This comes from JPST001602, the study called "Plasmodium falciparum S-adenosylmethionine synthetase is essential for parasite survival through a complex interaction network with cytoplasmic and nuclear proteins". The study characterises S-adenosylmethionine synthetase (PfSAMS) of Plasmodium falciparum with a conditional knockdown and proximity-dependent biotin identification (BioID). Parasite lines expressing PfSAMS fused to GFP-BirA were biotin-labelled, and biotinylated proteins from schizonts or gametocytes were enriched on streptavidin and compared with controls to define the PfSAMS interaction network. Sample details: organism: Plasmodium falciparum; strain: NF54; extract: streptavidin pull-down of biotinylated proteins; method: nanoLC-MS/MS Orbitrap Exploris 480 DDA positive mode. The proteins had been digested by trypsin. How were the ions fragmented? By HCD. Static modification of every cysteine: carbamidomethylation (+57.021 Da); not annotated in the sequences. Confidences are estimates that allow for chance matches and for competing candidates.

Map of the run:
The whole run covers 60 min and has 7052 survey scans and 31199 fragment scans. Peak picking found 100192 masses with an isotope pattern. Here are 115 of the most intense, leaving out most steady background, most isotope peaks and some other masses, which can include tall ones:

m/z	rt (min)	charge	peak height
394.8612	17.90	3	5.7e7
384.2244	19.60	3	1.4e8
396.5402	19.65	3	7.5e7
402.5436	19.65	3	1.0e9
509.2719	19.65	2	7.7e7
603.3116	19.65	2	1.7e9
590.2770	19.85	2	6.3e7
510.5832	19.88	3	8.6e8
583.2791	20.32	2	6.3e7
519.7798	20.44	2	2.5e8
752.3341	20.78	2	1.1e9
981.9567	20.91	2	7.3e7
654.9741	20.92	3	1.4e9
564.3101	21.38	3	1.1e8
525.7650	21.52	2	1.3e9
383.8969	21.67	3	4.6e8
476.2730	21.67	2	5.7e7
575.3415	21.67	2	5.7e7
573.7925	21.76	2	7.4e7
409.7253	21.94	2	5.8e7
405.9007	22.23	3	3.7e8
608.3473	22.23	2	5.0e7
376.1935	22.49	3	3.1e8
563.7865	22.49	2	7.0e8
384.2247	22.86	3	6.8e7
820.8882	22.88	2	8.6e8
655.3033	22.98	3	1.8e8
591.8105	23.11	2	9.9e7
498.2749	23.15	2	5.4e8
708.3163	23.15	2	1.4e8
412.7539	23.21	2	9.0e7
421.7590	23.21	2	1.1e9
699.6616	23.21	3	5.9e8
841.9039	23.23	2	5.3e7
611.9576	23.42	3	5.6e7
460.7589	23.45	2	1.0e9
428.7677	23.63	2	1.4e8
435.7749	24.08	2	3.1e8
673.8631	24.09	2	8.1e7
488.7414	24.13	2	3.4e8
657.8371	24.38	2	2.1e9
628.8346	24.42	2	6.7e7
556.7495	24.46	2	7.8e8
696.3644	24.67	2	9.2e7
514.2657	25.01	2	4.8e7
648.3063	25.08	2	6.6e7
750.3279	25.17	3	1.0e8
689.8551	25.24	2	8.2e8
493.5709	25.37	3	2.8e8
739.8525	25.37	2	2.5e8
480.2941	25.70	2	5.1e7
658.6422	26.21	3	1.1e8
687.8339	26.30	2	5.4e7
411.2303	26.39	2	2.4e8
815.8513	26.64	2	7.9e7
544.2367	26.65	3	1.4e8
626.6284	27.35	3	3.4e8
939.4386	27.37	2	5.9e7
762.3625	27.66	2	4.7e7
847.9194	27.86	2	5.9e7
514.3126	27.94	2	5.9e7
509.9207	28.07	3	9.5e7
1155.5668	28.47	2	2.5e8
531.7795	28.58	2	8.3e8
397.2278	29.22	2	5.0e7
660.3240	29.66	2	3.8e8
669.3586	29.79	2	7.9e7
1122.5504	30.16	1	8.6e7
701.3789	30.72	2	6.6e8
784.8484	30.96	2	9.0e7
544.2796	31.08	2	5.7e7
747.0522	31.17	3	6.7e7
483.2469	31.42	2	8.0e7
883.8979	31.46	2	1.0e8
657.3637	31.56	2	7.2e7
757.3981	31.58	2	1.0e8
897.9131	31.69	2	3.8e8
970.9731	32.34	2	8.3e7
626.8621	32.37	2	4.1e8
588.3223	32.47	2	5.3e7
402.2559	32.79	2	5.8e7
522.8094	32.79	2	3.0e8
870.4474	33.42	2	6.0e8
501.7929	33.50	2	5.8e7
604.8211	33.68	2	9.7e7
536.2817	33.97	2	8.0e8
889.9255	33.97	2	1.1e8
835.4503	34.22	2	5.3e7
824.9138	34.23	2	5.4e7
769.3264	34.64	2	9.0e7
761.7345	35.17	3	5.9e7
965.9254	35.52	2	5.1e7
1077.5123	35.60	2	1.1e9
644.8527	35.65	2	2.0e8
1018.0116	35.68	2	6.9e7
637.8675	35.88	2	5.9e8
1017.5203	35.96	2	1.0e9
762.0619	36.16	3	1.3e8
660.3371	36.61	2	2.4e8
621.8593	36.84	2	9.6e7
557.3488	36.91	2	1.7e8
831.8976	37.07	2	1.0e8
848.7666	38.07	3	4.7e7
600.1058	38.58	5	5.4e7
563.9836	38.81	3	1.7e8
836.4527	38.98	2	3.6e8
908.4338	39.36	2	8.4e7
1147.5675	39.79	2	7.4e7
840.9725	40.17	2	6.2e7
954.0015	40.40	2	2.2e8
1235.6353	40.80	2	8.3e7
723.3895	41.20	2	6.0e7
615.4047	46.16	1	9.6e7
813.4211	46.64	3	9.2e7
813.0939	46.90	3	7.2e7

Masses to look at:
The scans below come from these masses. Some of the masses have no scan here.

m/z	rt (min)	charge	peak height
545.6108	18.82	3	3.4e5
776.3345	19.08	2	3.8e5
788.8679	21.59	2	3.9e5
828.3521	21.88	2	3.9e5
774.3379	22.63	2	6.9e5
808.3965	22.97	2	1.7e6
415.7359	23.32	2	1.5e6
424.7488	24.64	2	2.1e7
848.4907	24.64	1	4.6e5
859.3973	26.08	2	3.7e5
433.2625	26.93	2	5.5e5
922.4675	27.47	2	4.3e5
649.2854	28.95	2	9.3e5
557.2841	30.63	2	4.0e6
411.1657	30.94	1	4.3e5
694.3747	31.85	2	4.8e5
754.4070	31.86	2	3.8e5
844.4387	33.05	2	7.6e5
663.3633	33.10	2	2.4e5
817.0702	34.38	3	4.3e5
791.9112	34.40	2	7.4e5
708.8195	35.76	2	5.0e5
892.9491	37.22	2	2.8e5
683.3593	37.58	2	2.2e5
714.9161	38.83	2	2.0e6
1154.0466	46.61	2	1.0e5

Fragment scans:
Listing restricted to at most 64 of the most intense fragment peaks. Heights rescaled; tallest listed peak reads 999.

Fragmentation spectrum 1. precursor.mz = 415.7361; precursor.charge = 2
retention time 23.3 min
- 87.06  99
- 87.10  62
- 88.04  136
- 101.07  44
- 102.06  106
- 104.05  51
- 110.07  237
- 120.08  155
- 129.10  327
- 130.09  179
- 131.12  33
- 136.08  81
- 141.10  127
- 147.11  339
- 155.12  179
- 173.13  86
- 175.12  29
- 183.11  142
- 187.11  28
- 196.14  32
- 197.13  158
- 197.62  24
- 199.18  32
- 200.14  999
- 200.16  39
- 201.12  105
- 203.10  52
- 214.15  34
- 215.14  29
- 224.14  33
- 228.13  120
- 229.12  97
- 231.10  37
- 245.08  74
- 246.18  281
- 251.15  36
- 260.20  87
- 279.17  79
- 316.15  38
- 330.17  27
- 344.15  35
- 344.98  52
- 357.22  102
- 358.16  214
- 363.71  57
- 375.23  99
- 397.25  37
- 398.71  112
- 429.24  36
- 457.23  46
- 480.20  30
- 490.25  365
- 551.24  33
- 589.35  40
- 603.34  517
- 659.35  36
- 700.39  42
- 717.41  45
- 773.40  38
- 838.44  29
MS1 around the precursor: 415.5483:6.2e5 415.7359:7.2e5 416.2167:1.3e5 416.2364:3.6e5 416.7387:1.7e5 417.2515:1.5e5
Peaks accounted for:
147.11 y(1)
246.18 y(2)
375.23 y(3)
490.25 y(4)
603.34 y(5)
228.13 b(2)
129.10 y(1)-H2O
130.09 y(1)-NH3
357.22 y(3)-H2O
87.06 a(1)
200.14 a(2)
201.12 int ID-CO
229.12 int ID
245.08 int DE
344.15 int DEV
358.16 int IDE
457.23 int IDEV
88.04 imm(D)
102.06 imm(E)
Putative IDs:
- NIIDEVK	98%

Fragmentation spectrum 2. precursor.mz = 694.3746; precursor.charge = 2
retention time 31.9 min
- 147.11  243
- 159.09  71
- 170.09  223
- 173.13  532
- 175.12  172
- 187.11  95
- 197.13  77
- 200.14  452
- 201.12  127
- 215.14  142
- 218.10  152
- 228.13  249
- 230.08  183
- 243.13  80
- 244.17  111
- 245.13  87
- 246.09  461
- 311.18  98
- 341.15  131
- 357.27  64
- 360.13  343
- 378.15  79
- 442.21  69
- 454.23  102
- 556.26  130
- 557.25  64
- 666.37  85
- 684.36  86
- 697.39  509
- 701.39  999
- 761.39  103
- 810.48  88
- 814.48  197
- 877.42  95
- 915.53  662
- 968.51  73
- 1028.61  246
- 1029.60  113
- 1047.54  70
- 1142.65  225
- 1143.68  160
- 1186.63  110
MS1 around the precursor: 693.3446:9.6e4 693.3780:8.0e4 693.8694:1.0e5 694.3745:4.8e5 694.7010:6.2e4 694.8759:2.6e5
Peaks accounted for:
175.12 y(1)
701.39 y(6)
814.48 y(7)
915.53 y(8)
1028.61 y(9)
1142.65 y(10)
246.09 b(2)
360.13 b(3)
684.36 y(6)-NH3
556.26 b(5)-H2O
218.10 a(2)
197.13 int IT-H2O
200.14 int NI-CO
215.14 int IT
228.13 int NI
Putative IDs:
- NMNITIPITTNR	99%

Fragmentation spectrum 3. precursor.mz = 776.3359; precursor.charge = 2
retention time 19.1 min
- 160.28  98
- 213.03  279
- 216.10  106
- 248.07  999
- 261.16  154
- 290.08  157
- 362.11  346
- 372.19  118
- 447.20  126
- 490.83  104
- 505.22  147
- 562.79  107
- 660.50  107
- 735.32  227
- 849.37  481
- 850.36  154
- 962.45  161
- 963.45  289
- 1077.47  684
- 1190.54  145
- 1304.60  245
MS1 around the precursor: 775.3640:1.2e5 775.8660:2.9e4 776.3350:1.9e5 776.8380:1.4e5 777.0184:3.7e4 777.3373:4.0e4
Peaks accounted for:
261.16 y(2)
505.22 y(4)
735.32 y(6)
849.37 y(7)
962.45 y(8)
1077.47 y(9)
1190.54 y(10)
1304.60 y(11)
248.07 b(2)
362.11 b(3)
216.10 int NT
Putative IDs:
- SCNIDINTEDENK	99%

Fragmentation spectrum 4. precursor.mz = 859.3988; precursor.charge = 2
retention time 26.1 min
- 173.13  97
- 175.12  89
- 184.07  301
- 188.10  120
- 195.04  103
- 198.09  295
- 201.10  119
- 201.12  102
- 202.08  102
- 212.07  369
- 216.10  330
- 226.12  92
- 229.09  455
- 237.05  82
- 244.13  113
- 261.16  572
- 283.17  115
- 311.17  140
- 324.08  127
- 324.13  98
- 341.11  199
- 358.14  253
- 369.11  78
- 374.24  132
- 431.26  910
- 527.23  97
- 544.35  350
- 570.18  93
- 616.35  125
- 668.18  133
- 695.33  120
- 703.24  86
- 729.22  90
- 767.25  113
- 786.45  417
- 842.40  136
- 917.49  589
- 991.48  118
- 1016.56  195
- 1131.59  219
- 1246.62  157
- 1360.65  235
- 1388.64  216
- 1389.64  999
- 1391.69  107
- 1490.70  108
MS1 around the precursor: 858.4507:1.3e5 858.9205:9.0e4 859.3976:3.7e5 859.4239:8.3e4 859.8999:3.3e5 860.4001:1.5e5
Peaks accounted for:
261.16 y(2)
374.24 y(3)
431.26 y(4)
544.35 y(5)
786.45 y(7)
917.49 y(8)
1016.56 y(9)
1131.59 y(10)
1246.62 y(11)
1360.65 y(12)
229.09 b(2)
358.14 b(3)
244.13 y(2)-NH3
212.07 b(2)-NH3
341.11 b(3)-NH3
570.18 b(5)-NH3
201.10 a(2)
Putative IDs:
- NNENDDVMNQIGINK	99%

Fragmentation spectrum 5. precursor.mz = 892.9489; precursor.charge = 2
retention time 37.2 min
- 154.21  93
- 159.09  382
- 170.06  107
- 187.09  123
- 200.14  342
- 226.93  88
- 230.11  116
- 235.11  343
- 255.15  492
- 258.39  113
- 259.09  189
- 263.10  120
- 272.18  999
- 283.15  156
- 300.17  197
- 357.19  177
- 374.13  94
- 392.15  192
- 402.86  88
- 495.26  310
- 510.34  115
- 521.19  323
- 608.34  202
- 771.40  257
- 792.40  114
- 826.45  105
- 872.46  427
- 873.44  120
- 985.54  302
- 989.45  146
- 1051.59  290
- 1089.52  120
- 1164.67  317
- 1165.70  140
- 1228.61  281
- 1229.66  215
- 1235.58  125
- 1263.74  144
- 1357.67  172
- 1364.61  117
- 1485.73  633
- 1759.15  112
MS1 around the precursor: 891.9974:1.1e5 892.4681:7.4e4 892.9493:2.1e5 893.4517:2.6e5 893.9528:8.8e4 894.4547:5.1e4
Peaks accounted for:
495.26 y(4)
608.34 y(5)
771.40 y(6)
872.46 y(7)
985.54 y(8)
1228.61 y(10)
1357.67 y(11)
1485.73 y(13)
300.17 b(2)
357.19 b(3)
272.18 a(2)
235.11 int SF
159.09 imm(W)
Putative IDs:
- WLGAENELTYINSFK	99%

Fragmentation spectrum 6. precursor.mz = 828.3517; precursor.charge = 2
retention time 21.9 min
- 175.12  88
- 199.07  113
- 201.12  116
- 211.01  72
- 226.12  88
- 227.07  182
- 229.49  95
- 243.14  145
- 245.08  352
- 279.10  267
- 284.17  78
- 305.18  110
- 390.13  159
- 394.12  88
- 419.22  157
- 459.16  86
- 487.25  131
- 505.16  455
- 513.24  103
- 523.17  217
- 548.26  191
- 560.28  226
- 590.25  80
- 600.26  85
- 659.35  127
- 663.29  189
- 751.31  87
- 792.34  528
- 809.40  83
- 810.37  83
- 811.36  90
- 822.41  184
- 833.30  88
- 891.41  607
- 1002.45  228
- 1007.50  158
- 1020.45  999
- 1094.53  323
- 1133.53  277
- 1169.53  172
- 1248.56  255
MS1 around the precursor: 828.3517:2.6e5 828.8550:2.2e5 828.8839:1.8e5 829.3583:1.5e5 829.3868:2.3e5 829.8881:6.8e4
Peaks accounted for:
305.18 y(3)
419.22 y(4)
548.26 y(5)
663.29 y(6)
792.34 y(7)
891.41 y(8)
1020.45 y(9)
1133.53 y(10)
1248.56 y(11)
245.08 b(2)
523.17 b(4)
1002.45 y(9)-H2O
227.07 b(2)-H2O
390.13 b(3)-H2O
505.16 b(4)-H2O
243.14 int IE
279.10 int DY
394.12 int DYD
Putative IDs:
- EDYDIEVEDENGTK	99%

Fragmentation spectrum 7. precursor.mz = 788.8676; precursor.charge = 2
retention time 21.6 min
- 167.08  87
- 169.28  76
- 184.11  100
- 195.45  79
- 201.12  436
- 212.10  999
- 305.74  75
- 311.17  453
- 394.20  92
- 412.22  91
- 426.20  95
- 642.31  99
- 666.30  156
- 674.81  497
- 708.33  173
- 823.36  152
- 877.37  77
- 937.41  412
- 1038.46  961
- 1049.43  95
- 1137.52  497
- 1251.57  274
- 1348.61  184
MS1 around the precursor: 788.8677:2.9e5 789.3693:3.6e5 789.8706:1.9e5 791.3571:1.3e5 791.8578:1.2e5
Peaks accounted for:
708.33 y(6)
823.36 y(7)
937.41 y(8)
1038.46 y(9)
1137.52 y(10)
1251.57 y(11)
1348.61 y(12)
674.81 y(12)++
666.30 y(12)-NH3++
201.12 a(2)
184.11 int PN-CO
212.10 int PN
311.17 int PNV
412.22 int PNVT
Putative IDs:
- DIPNVTNDNTCSVK	99%

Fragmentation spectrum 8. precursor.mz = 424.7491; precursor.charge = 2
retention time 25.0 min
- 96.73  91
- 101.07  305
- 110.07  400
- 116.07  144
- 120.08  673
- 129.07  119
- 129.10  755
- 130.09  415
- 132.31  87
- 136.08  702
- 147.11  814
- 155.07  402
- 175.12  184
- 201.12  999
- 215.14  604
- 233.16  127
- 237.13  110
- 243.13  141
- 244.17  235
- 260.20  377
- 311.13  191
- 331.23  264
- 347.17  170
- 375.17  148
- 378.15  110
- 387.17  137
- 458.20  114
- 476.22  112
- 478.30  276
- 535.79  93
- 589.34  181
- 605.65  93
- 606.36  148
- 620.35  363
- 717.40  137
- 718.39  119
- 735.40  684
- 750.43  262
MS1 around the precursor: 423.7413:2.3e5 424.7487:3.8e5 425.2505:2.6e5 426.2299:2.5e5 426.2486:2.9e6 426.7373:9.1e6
Peaks accounted for:
147.11 y(1)
260.20 y(2)
331.23 y(3)
478.30 y(4)
606.36 y(5)
735.40 y(6)
243.13 b(2)
129.10 y(1)-H2O
130.09 y(1)-NH3
589.34 y(5)-NH3
717.40 y(6)-H2O
215.14 a(2)
347.17 int QFA
101.07 imm(Q)
120.08 imm(F)
Putative IDs:
- IEQFALK	99%

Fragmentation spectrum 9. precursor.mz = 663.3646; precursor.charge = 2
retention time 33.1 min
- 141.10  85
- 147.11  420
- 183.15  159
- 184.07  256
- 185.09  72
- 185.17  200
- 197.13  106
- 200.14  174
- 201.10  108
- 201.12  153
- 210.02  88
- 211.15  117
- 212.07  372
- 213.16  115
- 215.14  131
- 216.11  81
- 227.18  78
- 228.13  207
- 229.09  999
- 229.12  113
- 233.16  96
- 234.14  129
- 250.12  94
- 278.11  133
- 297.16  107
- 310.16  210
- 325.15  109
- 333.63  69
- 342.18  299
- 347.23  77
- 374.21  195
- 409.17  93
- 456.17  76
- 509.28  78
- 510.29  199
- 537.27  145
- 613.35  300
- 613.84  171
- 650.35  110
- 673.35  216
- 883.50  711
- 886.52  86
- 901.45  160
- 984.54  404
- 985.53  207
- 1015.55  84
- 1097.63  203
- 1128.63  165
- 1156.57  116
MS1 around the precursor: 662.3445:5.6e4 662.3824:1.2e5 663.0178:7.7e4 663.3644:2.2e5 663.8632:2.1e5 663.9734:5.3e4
Peaks accounted for:
147.11 y(1)
234.14 y(2)
347.23 y(3)
510.29 y(4)
673.35 y(5)
883.50 y(7)
984.54 y(8)
1097.63 y(9)
229.09 b(2)
342.18 b(3)
212.07 b(2)-NH3
325.15 b(3)-NH3
201.10 a(2)
183.15 int PL-CO
197.13 int IT-H2O
200.14 int NI-CO
201.12 int LS
211.15 int PL
215.14 int IT
228.13 int NI
374.21 int PLY
537.27 int PLYY
650.35 int PLYYL
Putative IDs:
- NNITPLYYLSK	90%

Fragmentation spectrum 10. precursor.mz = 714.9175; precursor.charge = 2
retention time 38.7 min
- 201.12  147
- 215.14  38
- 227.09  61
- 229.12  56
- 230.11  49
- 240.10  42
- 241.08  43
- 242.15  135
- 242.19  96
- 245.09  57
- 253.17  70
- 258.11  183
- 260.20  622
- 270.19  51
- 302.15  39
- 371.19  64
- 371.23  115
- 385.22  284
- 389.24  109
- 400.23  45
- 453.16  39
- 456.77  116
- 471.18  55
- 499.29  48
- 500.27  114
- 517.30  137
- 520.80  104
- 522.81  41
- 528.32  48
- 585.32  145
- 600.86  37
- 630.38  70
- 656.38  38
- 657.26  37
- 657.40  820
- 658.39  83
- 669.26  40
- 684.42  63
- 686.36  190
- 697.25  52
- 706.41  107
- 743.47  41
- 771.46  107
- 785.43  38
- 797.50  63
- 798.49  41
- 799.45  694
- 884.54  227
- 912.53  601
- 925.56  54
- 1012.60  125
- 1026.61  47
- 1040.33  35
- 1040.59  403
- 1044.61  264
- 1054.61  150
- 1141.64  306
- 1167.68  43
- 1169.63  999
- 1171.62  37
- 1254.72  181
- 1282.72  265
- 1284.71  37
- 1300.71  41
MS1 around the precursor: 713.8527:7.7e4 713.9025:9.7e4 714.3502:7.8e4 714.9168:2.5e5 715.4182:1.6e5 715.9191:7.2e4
Peaks accounted for:
260.20 y(2)
389.24 y(3)
517.30 y(4)
630.38 y(5)
743.47 y(6)
1044.61 y(9)
522.81 y(9)++
600.86 y(10)++
657.40 y(11)++
229.12 b(2)
385.22 b(3)
686.36 b(6)
799.45 b(7)
400.23 b(7)++
912.53 b(8)
456.77 b(8)++
1040.59 b(9)
520.80 b(9)++
1169.63 b(10)
585.32 b(10)++
1282.72 b(11)
242.19 y(2)-H2O
371.23 y(3)-H2O
499.29 y(4)-H2O
500.27 y(4)-NH3
201.12 a(2)
771.46 a(7)
884.54 a(8)
1012.60 a(9)
1141.64 a(10)
1254.72 a(11)
706.41 precursor-NH3++
230.11 int QE-CO
240.10 int QE-H2O
242.15 int IQ
258.11 int QE
270.19 int LR
302.15 int PGF
528.32 int PGFII
656.38 int PGFIIQ
Putative IDs:
- DLRPGFIIQELK	99%

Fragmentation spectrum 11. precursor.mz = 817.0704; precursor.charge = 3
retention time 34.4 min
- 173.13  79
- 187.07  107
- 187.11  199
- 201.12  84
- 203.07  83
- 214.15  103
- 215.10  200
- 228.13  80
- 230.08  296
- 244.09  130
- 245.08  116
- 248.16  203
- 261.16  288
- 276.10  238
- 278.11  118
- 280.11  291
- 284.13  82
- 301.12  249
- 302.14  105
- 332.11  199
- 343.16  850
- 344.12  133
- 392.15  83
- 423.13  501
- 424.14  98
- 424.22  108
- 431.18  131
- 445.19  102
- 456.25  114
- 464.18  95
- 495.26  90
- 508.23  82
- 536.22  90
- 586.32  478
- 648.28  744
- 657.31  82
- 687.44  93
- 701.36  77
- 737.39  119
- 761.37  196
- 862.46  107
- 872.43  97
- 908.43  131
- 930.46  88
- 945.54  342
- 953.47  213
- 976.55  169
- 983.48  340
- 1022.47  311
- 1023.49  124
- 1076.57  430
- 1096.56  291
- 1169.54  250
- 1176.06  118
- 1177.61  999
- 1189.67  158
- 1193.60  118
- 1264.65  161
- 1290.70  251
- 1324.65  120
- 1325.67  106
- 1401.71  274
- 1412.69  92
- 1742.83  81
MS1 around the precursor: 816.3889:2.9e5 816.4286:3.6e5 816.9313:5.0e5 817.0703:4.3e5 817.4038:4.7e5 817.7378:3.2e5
Peaks accounted for:
261.16 y(2)
424.22 y(3)
495.26 y(4)
737.39 y(6)
1193.60 y(10)
1264.65 y(11)
1401.71 y(12)
701.36 y(12)++
953.47 y(16)++
187.11 b(2)
302.14 b(3)
431.18 b(4)
284.13 b(3)-H2O
Putative IDs:
- VSDEIYNNIHAEDVIELAYNK	99%
Likely also present: CFDILSTENEYIK (2+), giving b(3) 423.13, b(4) 536.22, y(8) 983.48, y(9) 1096.56

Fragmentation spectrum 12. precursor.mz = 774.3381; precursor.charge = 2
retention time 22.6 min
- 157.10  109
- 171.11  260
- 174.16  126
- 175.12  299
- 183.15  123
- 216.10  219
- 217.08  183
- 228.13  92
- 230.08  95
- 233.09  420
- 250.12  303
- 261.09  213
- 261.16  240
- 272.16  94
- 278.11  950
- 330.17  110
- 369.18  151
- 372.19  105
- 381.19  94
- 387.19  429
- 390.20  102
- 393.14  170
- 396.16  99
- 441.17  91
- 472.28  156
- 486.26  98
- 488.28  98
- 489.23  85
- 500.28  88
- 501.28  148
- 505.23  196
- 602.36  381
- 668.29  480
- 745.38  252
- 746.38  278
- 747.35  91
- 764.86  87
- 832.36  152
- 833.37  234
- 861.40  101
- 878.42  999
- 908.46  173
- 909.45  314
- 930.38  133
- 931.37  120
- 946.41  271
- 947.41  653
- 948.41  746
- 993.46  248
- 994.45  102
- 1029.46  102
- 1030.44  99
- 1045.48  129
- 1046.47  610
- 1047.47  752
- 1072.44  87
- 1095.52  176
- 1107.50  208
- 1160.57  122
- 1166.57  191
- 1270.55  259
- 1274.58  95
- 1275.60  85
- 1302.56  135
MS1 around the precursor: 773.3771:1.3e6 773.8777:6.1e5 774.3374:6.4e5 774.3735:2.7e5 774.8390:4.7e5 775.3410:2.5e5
Peaks accounted for:
261.16 y(2)
390.20 y(3)
505.23 y(4)
668.29 y(5)
878.42 y(7)
993.46 y(8)
1107.50 y(9)
1270.55 y(10)
278.11 b(2)
441.17 b(3)
372.19 y(3)-H2O
861.40 y(7)-NH3
261.09 b(2)-NH3
250.12 a(2)
393.14 int YND
Putative IDs:
- YNYNDPIYDENK	99%

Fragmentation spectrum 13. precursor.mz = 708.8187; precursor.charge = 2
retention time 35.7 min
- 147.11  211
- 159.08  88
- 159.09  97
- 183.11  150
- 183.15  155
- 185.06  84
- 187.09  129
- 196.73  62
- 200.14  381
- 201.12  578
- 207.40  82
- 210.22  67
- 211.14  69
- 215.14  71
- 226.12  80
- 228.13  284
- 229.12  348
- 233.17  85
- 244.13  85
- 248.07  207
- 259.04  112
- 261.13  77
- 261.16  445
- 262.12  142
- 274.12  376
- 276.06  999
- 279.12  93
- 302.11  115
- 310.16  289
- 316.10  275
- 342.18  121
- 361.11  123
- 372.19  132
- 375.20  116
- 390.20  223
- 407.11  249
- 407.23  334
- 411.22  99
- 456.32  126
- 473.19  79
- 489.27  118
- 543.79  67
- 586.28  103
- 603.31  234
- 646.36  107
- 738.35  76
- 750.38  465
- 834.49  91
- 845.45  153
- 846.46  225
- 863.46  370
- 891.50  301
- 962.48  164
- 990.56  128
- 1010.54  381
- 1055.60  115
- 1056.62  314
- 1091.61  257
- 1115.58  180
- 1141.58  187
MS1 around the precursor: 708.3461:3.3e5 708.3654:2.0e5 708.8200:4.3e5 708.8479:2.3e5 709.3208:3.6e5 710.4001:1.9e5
Peaks accounted for:
147.11 y(1)
261.16 y(2)
390.20 y(3)
489.27 y(4)
603.31 y(5)
750.38 y(6)
863.46 y(7)
1010.54 y(8)
1141.58 y(9)
276.06 b(2)
407.11 b(3)
244.13 y(2)-NH3
372.19 y(3)-H2O
586.28 y(5)-NH3
845.45 y(7)-H2O
248.07 a(2)
Putative IDs:
- DCMFLFNVENK	99%

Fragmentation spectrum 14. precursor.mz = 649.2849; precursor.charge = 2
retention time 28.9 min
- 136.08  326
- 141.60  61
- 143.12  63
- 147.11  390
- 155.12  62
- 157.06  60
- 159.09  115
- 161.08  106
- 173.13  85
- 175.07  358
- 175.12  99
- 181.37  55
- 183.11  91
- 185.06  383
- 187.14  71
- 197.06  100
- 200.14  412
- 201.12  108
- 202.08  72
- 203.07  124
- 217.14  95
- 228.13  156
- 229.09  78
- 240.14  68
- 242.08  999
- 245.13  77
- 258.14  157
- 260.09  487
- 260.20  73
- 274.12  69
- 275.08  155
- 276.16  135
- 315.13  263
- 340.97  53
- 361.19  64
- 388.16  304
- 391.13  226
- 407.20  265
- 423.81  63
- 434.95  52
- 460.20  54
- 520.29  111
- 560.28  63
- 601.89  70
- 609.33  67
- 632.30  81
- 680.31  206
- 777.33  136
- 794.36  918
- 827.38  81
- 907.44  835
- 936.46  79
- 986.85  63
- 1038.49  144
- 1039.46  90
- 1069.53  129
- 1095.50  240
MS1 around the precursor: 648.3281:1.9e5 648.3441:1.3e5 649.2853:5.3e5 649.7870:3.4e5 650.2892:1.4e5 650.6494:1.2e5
Peaks accounted for:
147.11 y(1)
276.16 y(2)
407.20 y(3)
520.29 y(4)
680.31 y(5)
794.36 y(6)
907.44 y(7)
1038.49 y(8)
1095.50 y(9)
203.07 b(2)
260.09 b(3)
391.13 b(4)
258.14 y(2)-H2O
777.33 y(6)-NH3
185.06 b(2)-H2O
242.08 b(3)-H2O
175.07 a(2)
200.14 int IN-CO
217.14 int MI-CO
228.13 int IN
245.13 int MI
274.12 int CL
275.08 int NC
388.16 int INC
Putative IDs:
- DSGMINCLMEK	99%

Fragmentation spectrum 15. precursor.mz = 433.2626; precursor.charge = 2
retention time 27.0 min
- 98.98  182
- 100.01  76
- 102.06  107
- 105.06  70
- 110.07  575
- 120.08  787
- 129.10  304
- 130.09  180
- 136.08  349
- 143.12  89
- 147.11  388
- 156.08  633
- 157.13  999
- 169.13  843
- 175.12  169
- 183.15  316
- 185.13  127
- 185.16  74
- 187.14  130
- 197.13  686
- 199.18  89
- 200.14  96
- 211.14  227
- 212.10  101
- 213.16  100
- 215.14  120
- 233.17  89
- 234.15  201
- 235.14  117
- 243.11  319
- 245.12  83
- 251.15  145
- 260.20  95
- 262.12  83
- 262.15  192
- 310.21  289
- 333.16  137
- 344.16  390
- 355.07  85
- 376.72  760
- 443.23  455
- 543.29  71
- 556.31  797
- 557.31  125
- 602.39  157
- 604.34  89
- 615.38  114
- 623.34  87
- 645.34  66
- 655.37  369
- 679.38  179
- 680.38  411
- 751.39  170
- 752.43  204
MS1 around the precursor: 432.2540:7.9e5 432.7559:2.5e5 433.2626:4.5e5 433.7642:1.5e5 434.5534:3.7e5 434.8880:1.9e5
Peaks accounted for:
156.08 y(1)
243.11 y(2)
344.16 y(3)
443.23 y(4)
556.31 y(5)
655.37 y(6)
752.43 y(7)
376.72 y(7)++
211.14 b(2)
310.21 b(3)
183.15 a(2)
110.07 imm(H)
Putative IDs:
- LPVLVTSH	99%

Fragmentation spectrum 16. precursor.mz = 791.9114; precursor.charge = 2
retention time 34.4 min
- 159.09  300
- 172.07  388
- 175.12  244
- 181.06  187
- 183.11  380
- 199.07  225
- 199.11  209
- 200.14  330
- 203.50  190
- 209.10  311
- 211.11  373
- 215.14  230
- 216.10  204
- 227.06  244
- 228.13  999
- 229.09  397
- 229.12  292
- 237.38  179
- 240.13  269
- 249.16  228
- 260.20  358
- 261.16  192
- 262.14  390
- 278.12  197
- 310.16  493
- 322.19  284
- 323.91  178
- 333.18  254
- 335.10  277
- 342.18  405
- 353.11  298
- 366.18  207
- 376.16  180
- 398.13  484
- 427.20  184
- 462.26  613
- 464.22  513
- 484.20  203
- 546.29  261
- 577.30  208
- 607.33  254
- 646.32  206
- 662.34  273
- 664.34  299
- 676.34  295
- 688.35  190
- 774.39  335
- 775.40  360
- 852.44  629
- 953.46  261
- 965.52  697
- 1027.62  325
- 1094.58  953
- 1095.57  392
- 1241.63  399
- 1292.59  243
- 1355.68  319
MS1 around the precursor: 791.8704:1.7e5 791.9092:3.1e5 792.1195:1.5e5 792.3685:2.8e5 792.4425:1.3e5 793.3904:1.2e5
Peaks accounted for:
260.20 y(2)
462.26 y(4)
852.44 y(7)
965.52 y(8)
1094.58 y(9)
1241.63 y(10)
1355.68 y(11)
228.13 b(2)
342.18 b(3)
211.11 b(2)-NH3
200.14 a(2)
376.16 int NNF
Putative IDs:
- LNNFEINYISDIK	99%

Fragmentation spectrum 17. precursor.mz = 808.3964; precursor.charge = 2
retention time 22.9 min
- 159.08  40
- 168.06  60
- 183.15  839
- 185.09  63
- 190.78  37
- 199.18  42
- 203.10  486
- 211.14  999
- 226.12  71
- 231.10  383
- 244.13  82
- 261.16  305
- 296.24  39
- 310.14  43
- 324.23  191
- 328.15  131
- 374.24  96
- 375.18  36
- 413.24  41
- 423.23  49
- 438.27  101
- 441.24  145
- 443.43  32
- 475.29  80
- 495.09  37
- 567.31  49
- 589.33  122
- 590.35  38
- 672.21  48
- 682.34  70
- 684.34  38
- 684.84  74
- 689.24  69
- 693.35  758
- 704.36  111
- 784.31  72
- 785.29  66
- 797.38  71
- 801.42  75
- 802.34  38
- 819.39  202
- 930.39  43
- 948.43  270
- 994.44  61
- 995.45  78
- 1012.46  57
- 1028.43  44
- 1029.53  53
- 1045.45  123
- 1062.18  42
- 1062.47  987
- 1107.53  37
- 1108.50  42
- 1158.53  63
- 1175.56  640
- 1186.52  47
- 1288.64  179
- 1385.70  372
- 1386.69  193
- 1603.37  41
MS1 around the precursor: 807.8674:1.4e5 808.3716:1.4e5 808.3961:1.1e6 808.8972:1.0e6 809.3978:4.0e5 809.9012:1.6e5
Peaks accounted for:
261.16 y(2)
374.24 y(3)
475.29 y(4)
589.33 y(5)
704.36 y(6)
819.39 y(7)
948.43 y(8)
1062.47 y(9)
1175.56 y(10)
1288.64 y(11)
1385.70 y(12)
693.35 y(12)++
231.10 b(2)
328.15 b(3)
441.24 b(4)
244.13 y(2)-NH3
1045.45 y(9)-NH3
1158.53 y(10)-NH3
684.34 y(12)-H2O++
310.14 b(3)-H2O
423.23 b(4)-H2O
203.10 a(2)
413.24 a(4)
183.15 int PL-CO
211.14 int PL
324.23 int PLI
438.27 int PLIN
567.31 int PLINE
682.34 int PLINED
Putative IDs:
- TEPLINEDDNTINK	99%

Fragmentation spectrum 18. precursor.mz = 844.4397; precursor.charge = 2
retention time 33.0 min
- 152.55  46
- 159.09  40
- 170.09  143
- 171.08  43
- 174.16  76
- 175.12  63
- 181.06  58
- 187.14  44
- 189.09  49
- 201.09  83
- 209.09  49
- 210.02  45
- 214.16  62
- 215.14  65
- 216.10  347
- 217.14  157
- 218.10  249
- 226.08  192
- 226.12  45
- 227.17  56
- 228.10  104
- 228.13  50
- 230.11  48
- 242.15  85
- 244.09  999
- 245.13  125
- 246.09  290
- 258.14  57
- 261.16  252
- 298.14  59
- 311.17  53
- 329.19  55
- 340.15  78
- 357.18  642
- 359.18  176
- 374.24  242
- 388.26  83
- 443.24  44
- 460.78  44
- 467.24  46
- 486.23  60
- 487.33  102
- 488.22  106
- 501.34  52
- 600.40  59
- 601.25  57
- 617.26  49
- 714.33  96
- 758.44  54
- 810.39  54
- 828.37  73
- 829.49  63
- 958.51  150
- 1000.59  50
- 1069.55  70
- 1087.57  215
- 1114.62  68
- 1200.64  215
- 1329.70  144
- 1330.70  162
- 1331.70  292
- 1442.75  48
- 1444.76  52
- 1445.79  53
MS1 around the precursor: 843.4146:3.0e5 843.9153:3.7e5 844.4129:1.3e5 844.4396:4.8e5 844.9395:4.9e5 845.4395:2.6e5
Peaks accounted for:
261.16 y(2)
374.24 y(3)
487.33 y(4)
600.40 y(5)
829.49 y(7)
958.51 y(8)
1087.57 y(9)
1200.64 y(10)
1331.70 y(11)
1444.76 y(12)
244.09 b(2)
357.18 b(3)
488.22 b(4)
1069.55 y(9)-H2O
226.08 b(2)-H2O
340.15 b(3)-NH3
216.10 a(2)
329.19 a(3)
217.14 int IM-CO
227.17 int LI
228.13 int IN
245.13 int IM
Putative IDs:
- NEIMLEENDLIINK	90%

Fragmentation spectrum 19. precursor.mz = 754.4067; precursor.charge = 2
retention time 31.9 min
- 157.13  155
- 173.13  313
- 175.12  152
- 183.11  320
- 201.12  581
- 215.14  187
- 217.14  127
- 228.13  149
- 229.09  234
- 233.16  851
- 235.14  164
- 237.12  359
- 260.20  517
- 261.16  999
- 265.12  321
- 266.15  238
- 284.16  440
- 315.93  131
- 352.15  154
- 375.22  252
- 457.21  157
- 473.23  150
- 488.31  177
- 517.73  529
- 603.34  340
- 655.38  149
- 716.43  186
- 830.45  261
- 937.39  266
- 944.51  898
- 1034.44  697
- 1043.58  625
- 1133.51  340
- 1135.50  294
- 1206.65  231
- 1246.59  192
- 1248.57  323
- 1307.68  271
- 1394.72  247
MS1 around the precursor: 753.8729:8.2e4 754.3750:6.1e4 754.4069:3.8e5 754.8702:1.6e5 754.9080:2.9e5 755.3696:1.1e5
Peaks accounted for:
260.20 y(2)
375.22 y(3)
488.31 y(4)
603.34 y(5)
716.43 y(6)
944.51 y(8)
1043.58 y(9)
1206.65 y(10)
1307.68 y(11)
1394.72 y(12)
201.12 b(2)
183.11 b(2)-H2O
284.16 b(3)-H2O
173.13 a(2)
228.13 int NI
229.09 int NN
237.12 int TY-CO
265.12 int TY
352.15 int STY
Putative IDs:
- ISTYVNNIDIDIK	99%

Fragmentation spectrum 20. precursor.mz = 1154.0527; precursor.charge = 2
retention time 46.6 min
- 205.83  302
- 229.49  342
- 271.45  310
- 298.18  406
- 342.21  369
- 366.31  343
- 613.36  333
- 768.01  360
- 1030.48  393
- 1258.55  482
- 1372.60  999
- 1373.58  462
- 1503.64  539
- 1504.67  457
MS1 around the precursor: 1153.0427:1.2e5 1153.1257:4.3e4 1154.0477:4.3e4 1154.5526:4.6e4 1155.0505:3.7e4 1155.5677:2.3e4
Peaks accounted for:
1030.48 y(10)
1258.55 y(12)
1372.60 y(14)
1503.64 y(15)
298.18 b(3)-H2O
Putative IDs:
- TTLLDFIMGGPMGYTSTDTGTK	60%
- another sequence or form	40%

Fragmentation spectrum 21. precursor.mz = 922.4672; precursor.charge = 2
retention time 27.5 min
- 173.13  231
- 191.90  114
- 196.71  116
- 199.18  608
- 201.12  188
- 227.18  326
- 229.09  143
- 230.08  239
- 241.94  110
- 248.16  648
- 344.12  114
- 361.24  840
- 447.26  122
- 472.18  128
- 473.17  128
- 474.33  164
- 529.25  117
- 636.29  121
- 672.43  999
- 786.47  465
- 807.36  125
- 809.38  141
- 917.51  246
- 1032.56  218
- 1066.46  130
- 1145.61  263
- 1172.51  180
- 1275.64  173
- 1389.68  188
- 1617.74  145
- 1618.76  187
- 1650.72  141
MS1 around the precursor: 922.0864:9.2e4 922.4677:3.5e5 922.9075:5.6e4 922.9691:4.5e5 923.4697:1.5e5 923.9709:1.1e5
Peaks accounted for:
248.16 y(2)
361.24 y(3)
474.33 y(4)
672.43 y(6)
786.47 y(7)
917.51 y(8)
1032.56 y(9)
1275.64 y(11)
1389.68 y(12)
1617.74 y(14)
809.38 y(14)++
227.18 b(2)
1172.51 b(10)
199.18 a(2)
229.09 int NN
230.08 int NN[+0.9840]
473.17 int NENN[+0.9840]
1618.76 y(14) isotope
Putative IDs:
- ILNNNENN[+0.9840]MNPTIITK	45%
- ILNNN[+0.9840]ENNMNPTIITK	30%
- ILNNNEN[+0.9840]NMNPTIITK	10%
- ILNN[+0.9840]NENNMNPTIITK	5%
The site of the modification is ambiguous.

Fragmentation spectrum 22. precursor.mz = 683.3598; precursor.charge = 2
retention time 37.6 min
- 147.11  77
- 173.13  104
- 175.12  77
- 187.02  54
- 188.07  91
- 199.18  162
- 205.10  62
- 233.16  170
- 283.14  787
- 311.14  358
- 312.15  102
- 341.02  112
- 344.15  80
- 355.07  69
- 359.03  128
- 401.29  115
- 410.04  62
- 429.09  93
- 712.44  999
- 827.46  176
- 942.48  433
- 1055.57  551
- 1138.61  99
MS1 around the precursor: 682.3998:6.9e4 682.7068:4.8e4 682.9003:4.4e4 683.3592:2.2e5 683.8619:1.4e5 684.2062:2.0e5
Peaks accounted for:
175.12 y(1)
401.29 y(3)
712.44 y(6)
827.46 y(7)
942.48 y(8)
1055.57 y(9)
311.14 b(2)
283.14 a(2)
312.15 int DPV
344.15 int IDD
Putative IDs:
- YFIDDPVDIIR	99%

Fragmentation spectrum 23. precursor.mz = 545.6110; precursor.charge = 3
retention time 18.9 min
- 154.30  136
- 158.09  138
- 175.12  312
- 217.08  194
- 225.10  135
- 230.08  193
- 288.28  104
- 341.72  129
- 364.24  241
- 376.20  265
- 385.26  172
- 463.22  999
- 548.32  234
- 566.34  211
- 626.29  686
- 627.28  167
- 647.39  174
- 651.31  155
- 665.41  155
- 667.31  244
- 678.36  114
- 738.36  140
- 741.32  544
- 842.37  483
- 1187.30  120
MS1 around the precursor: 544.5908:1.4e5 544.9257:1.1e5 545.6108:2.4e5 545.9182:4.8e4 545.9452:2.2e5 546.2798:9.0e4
Peaks accounted for:
175.12 y(1)
376.20 y(3)
463.22 y(4)
626.29 y(5)
741.32 y(6)
842.37 y(7)
364.24 b(3)
566.34 b(5)
665.41 b(6)
158.09 y(1)-NH3
627.28 y(11)-H2O++
548.32 b(5)-H2O
647.39 b(6)-H2O
217.08 int TD
Putative IDs:
- ILHTTVQTDYSSNR	99%

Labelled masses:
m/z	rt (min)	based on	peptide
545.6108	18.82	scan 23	ILHTTVQTDYSSNR
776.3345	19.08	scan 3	SCNIDINTEDENK
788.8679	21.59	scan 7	DIPNVTNDNTCSVK
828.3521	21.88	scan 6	EDYDIEVEDENGTK
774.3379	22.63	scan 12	YNYNDPIYDENK
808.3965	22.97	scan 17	TEPLINEDDNTINK
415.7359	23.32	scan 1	NIIDEVK
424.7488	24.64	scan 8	IEQFALK
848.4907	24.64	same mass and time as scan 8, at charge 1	IEQFALK
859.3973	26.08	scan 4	NNENDDVMNQIGINK
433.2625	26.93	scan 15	LPVLVTSH
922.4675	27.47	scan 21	ILNNNENN[+0.9840]MNPTIITK (site uncertain)
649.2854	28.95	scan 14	DSGMINCLMEK
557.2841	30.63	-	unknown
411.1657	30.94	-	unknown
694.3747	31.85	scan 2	NMNITIPITTNR
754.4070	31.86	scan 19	ISTYVNNIDIDIK
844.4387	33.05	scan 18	NEIMLEENDLIINK
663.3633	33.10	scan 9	NNITPLYYLSK
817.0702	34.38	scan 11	VSDEIYNNIHAEDVIELAYNK
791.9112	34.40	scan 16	LNNFEINYISDIK
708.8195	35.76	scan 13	DCMFLFNVENK
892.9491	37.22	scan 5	WLGAENELTYINSFK
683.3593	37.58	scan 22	YFIDDPVDIIR
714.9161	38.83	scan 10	DLRPGFIIQELK
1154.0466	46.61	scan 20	TTLLDFIMGGPMGYTSTDTGTK (uncertain)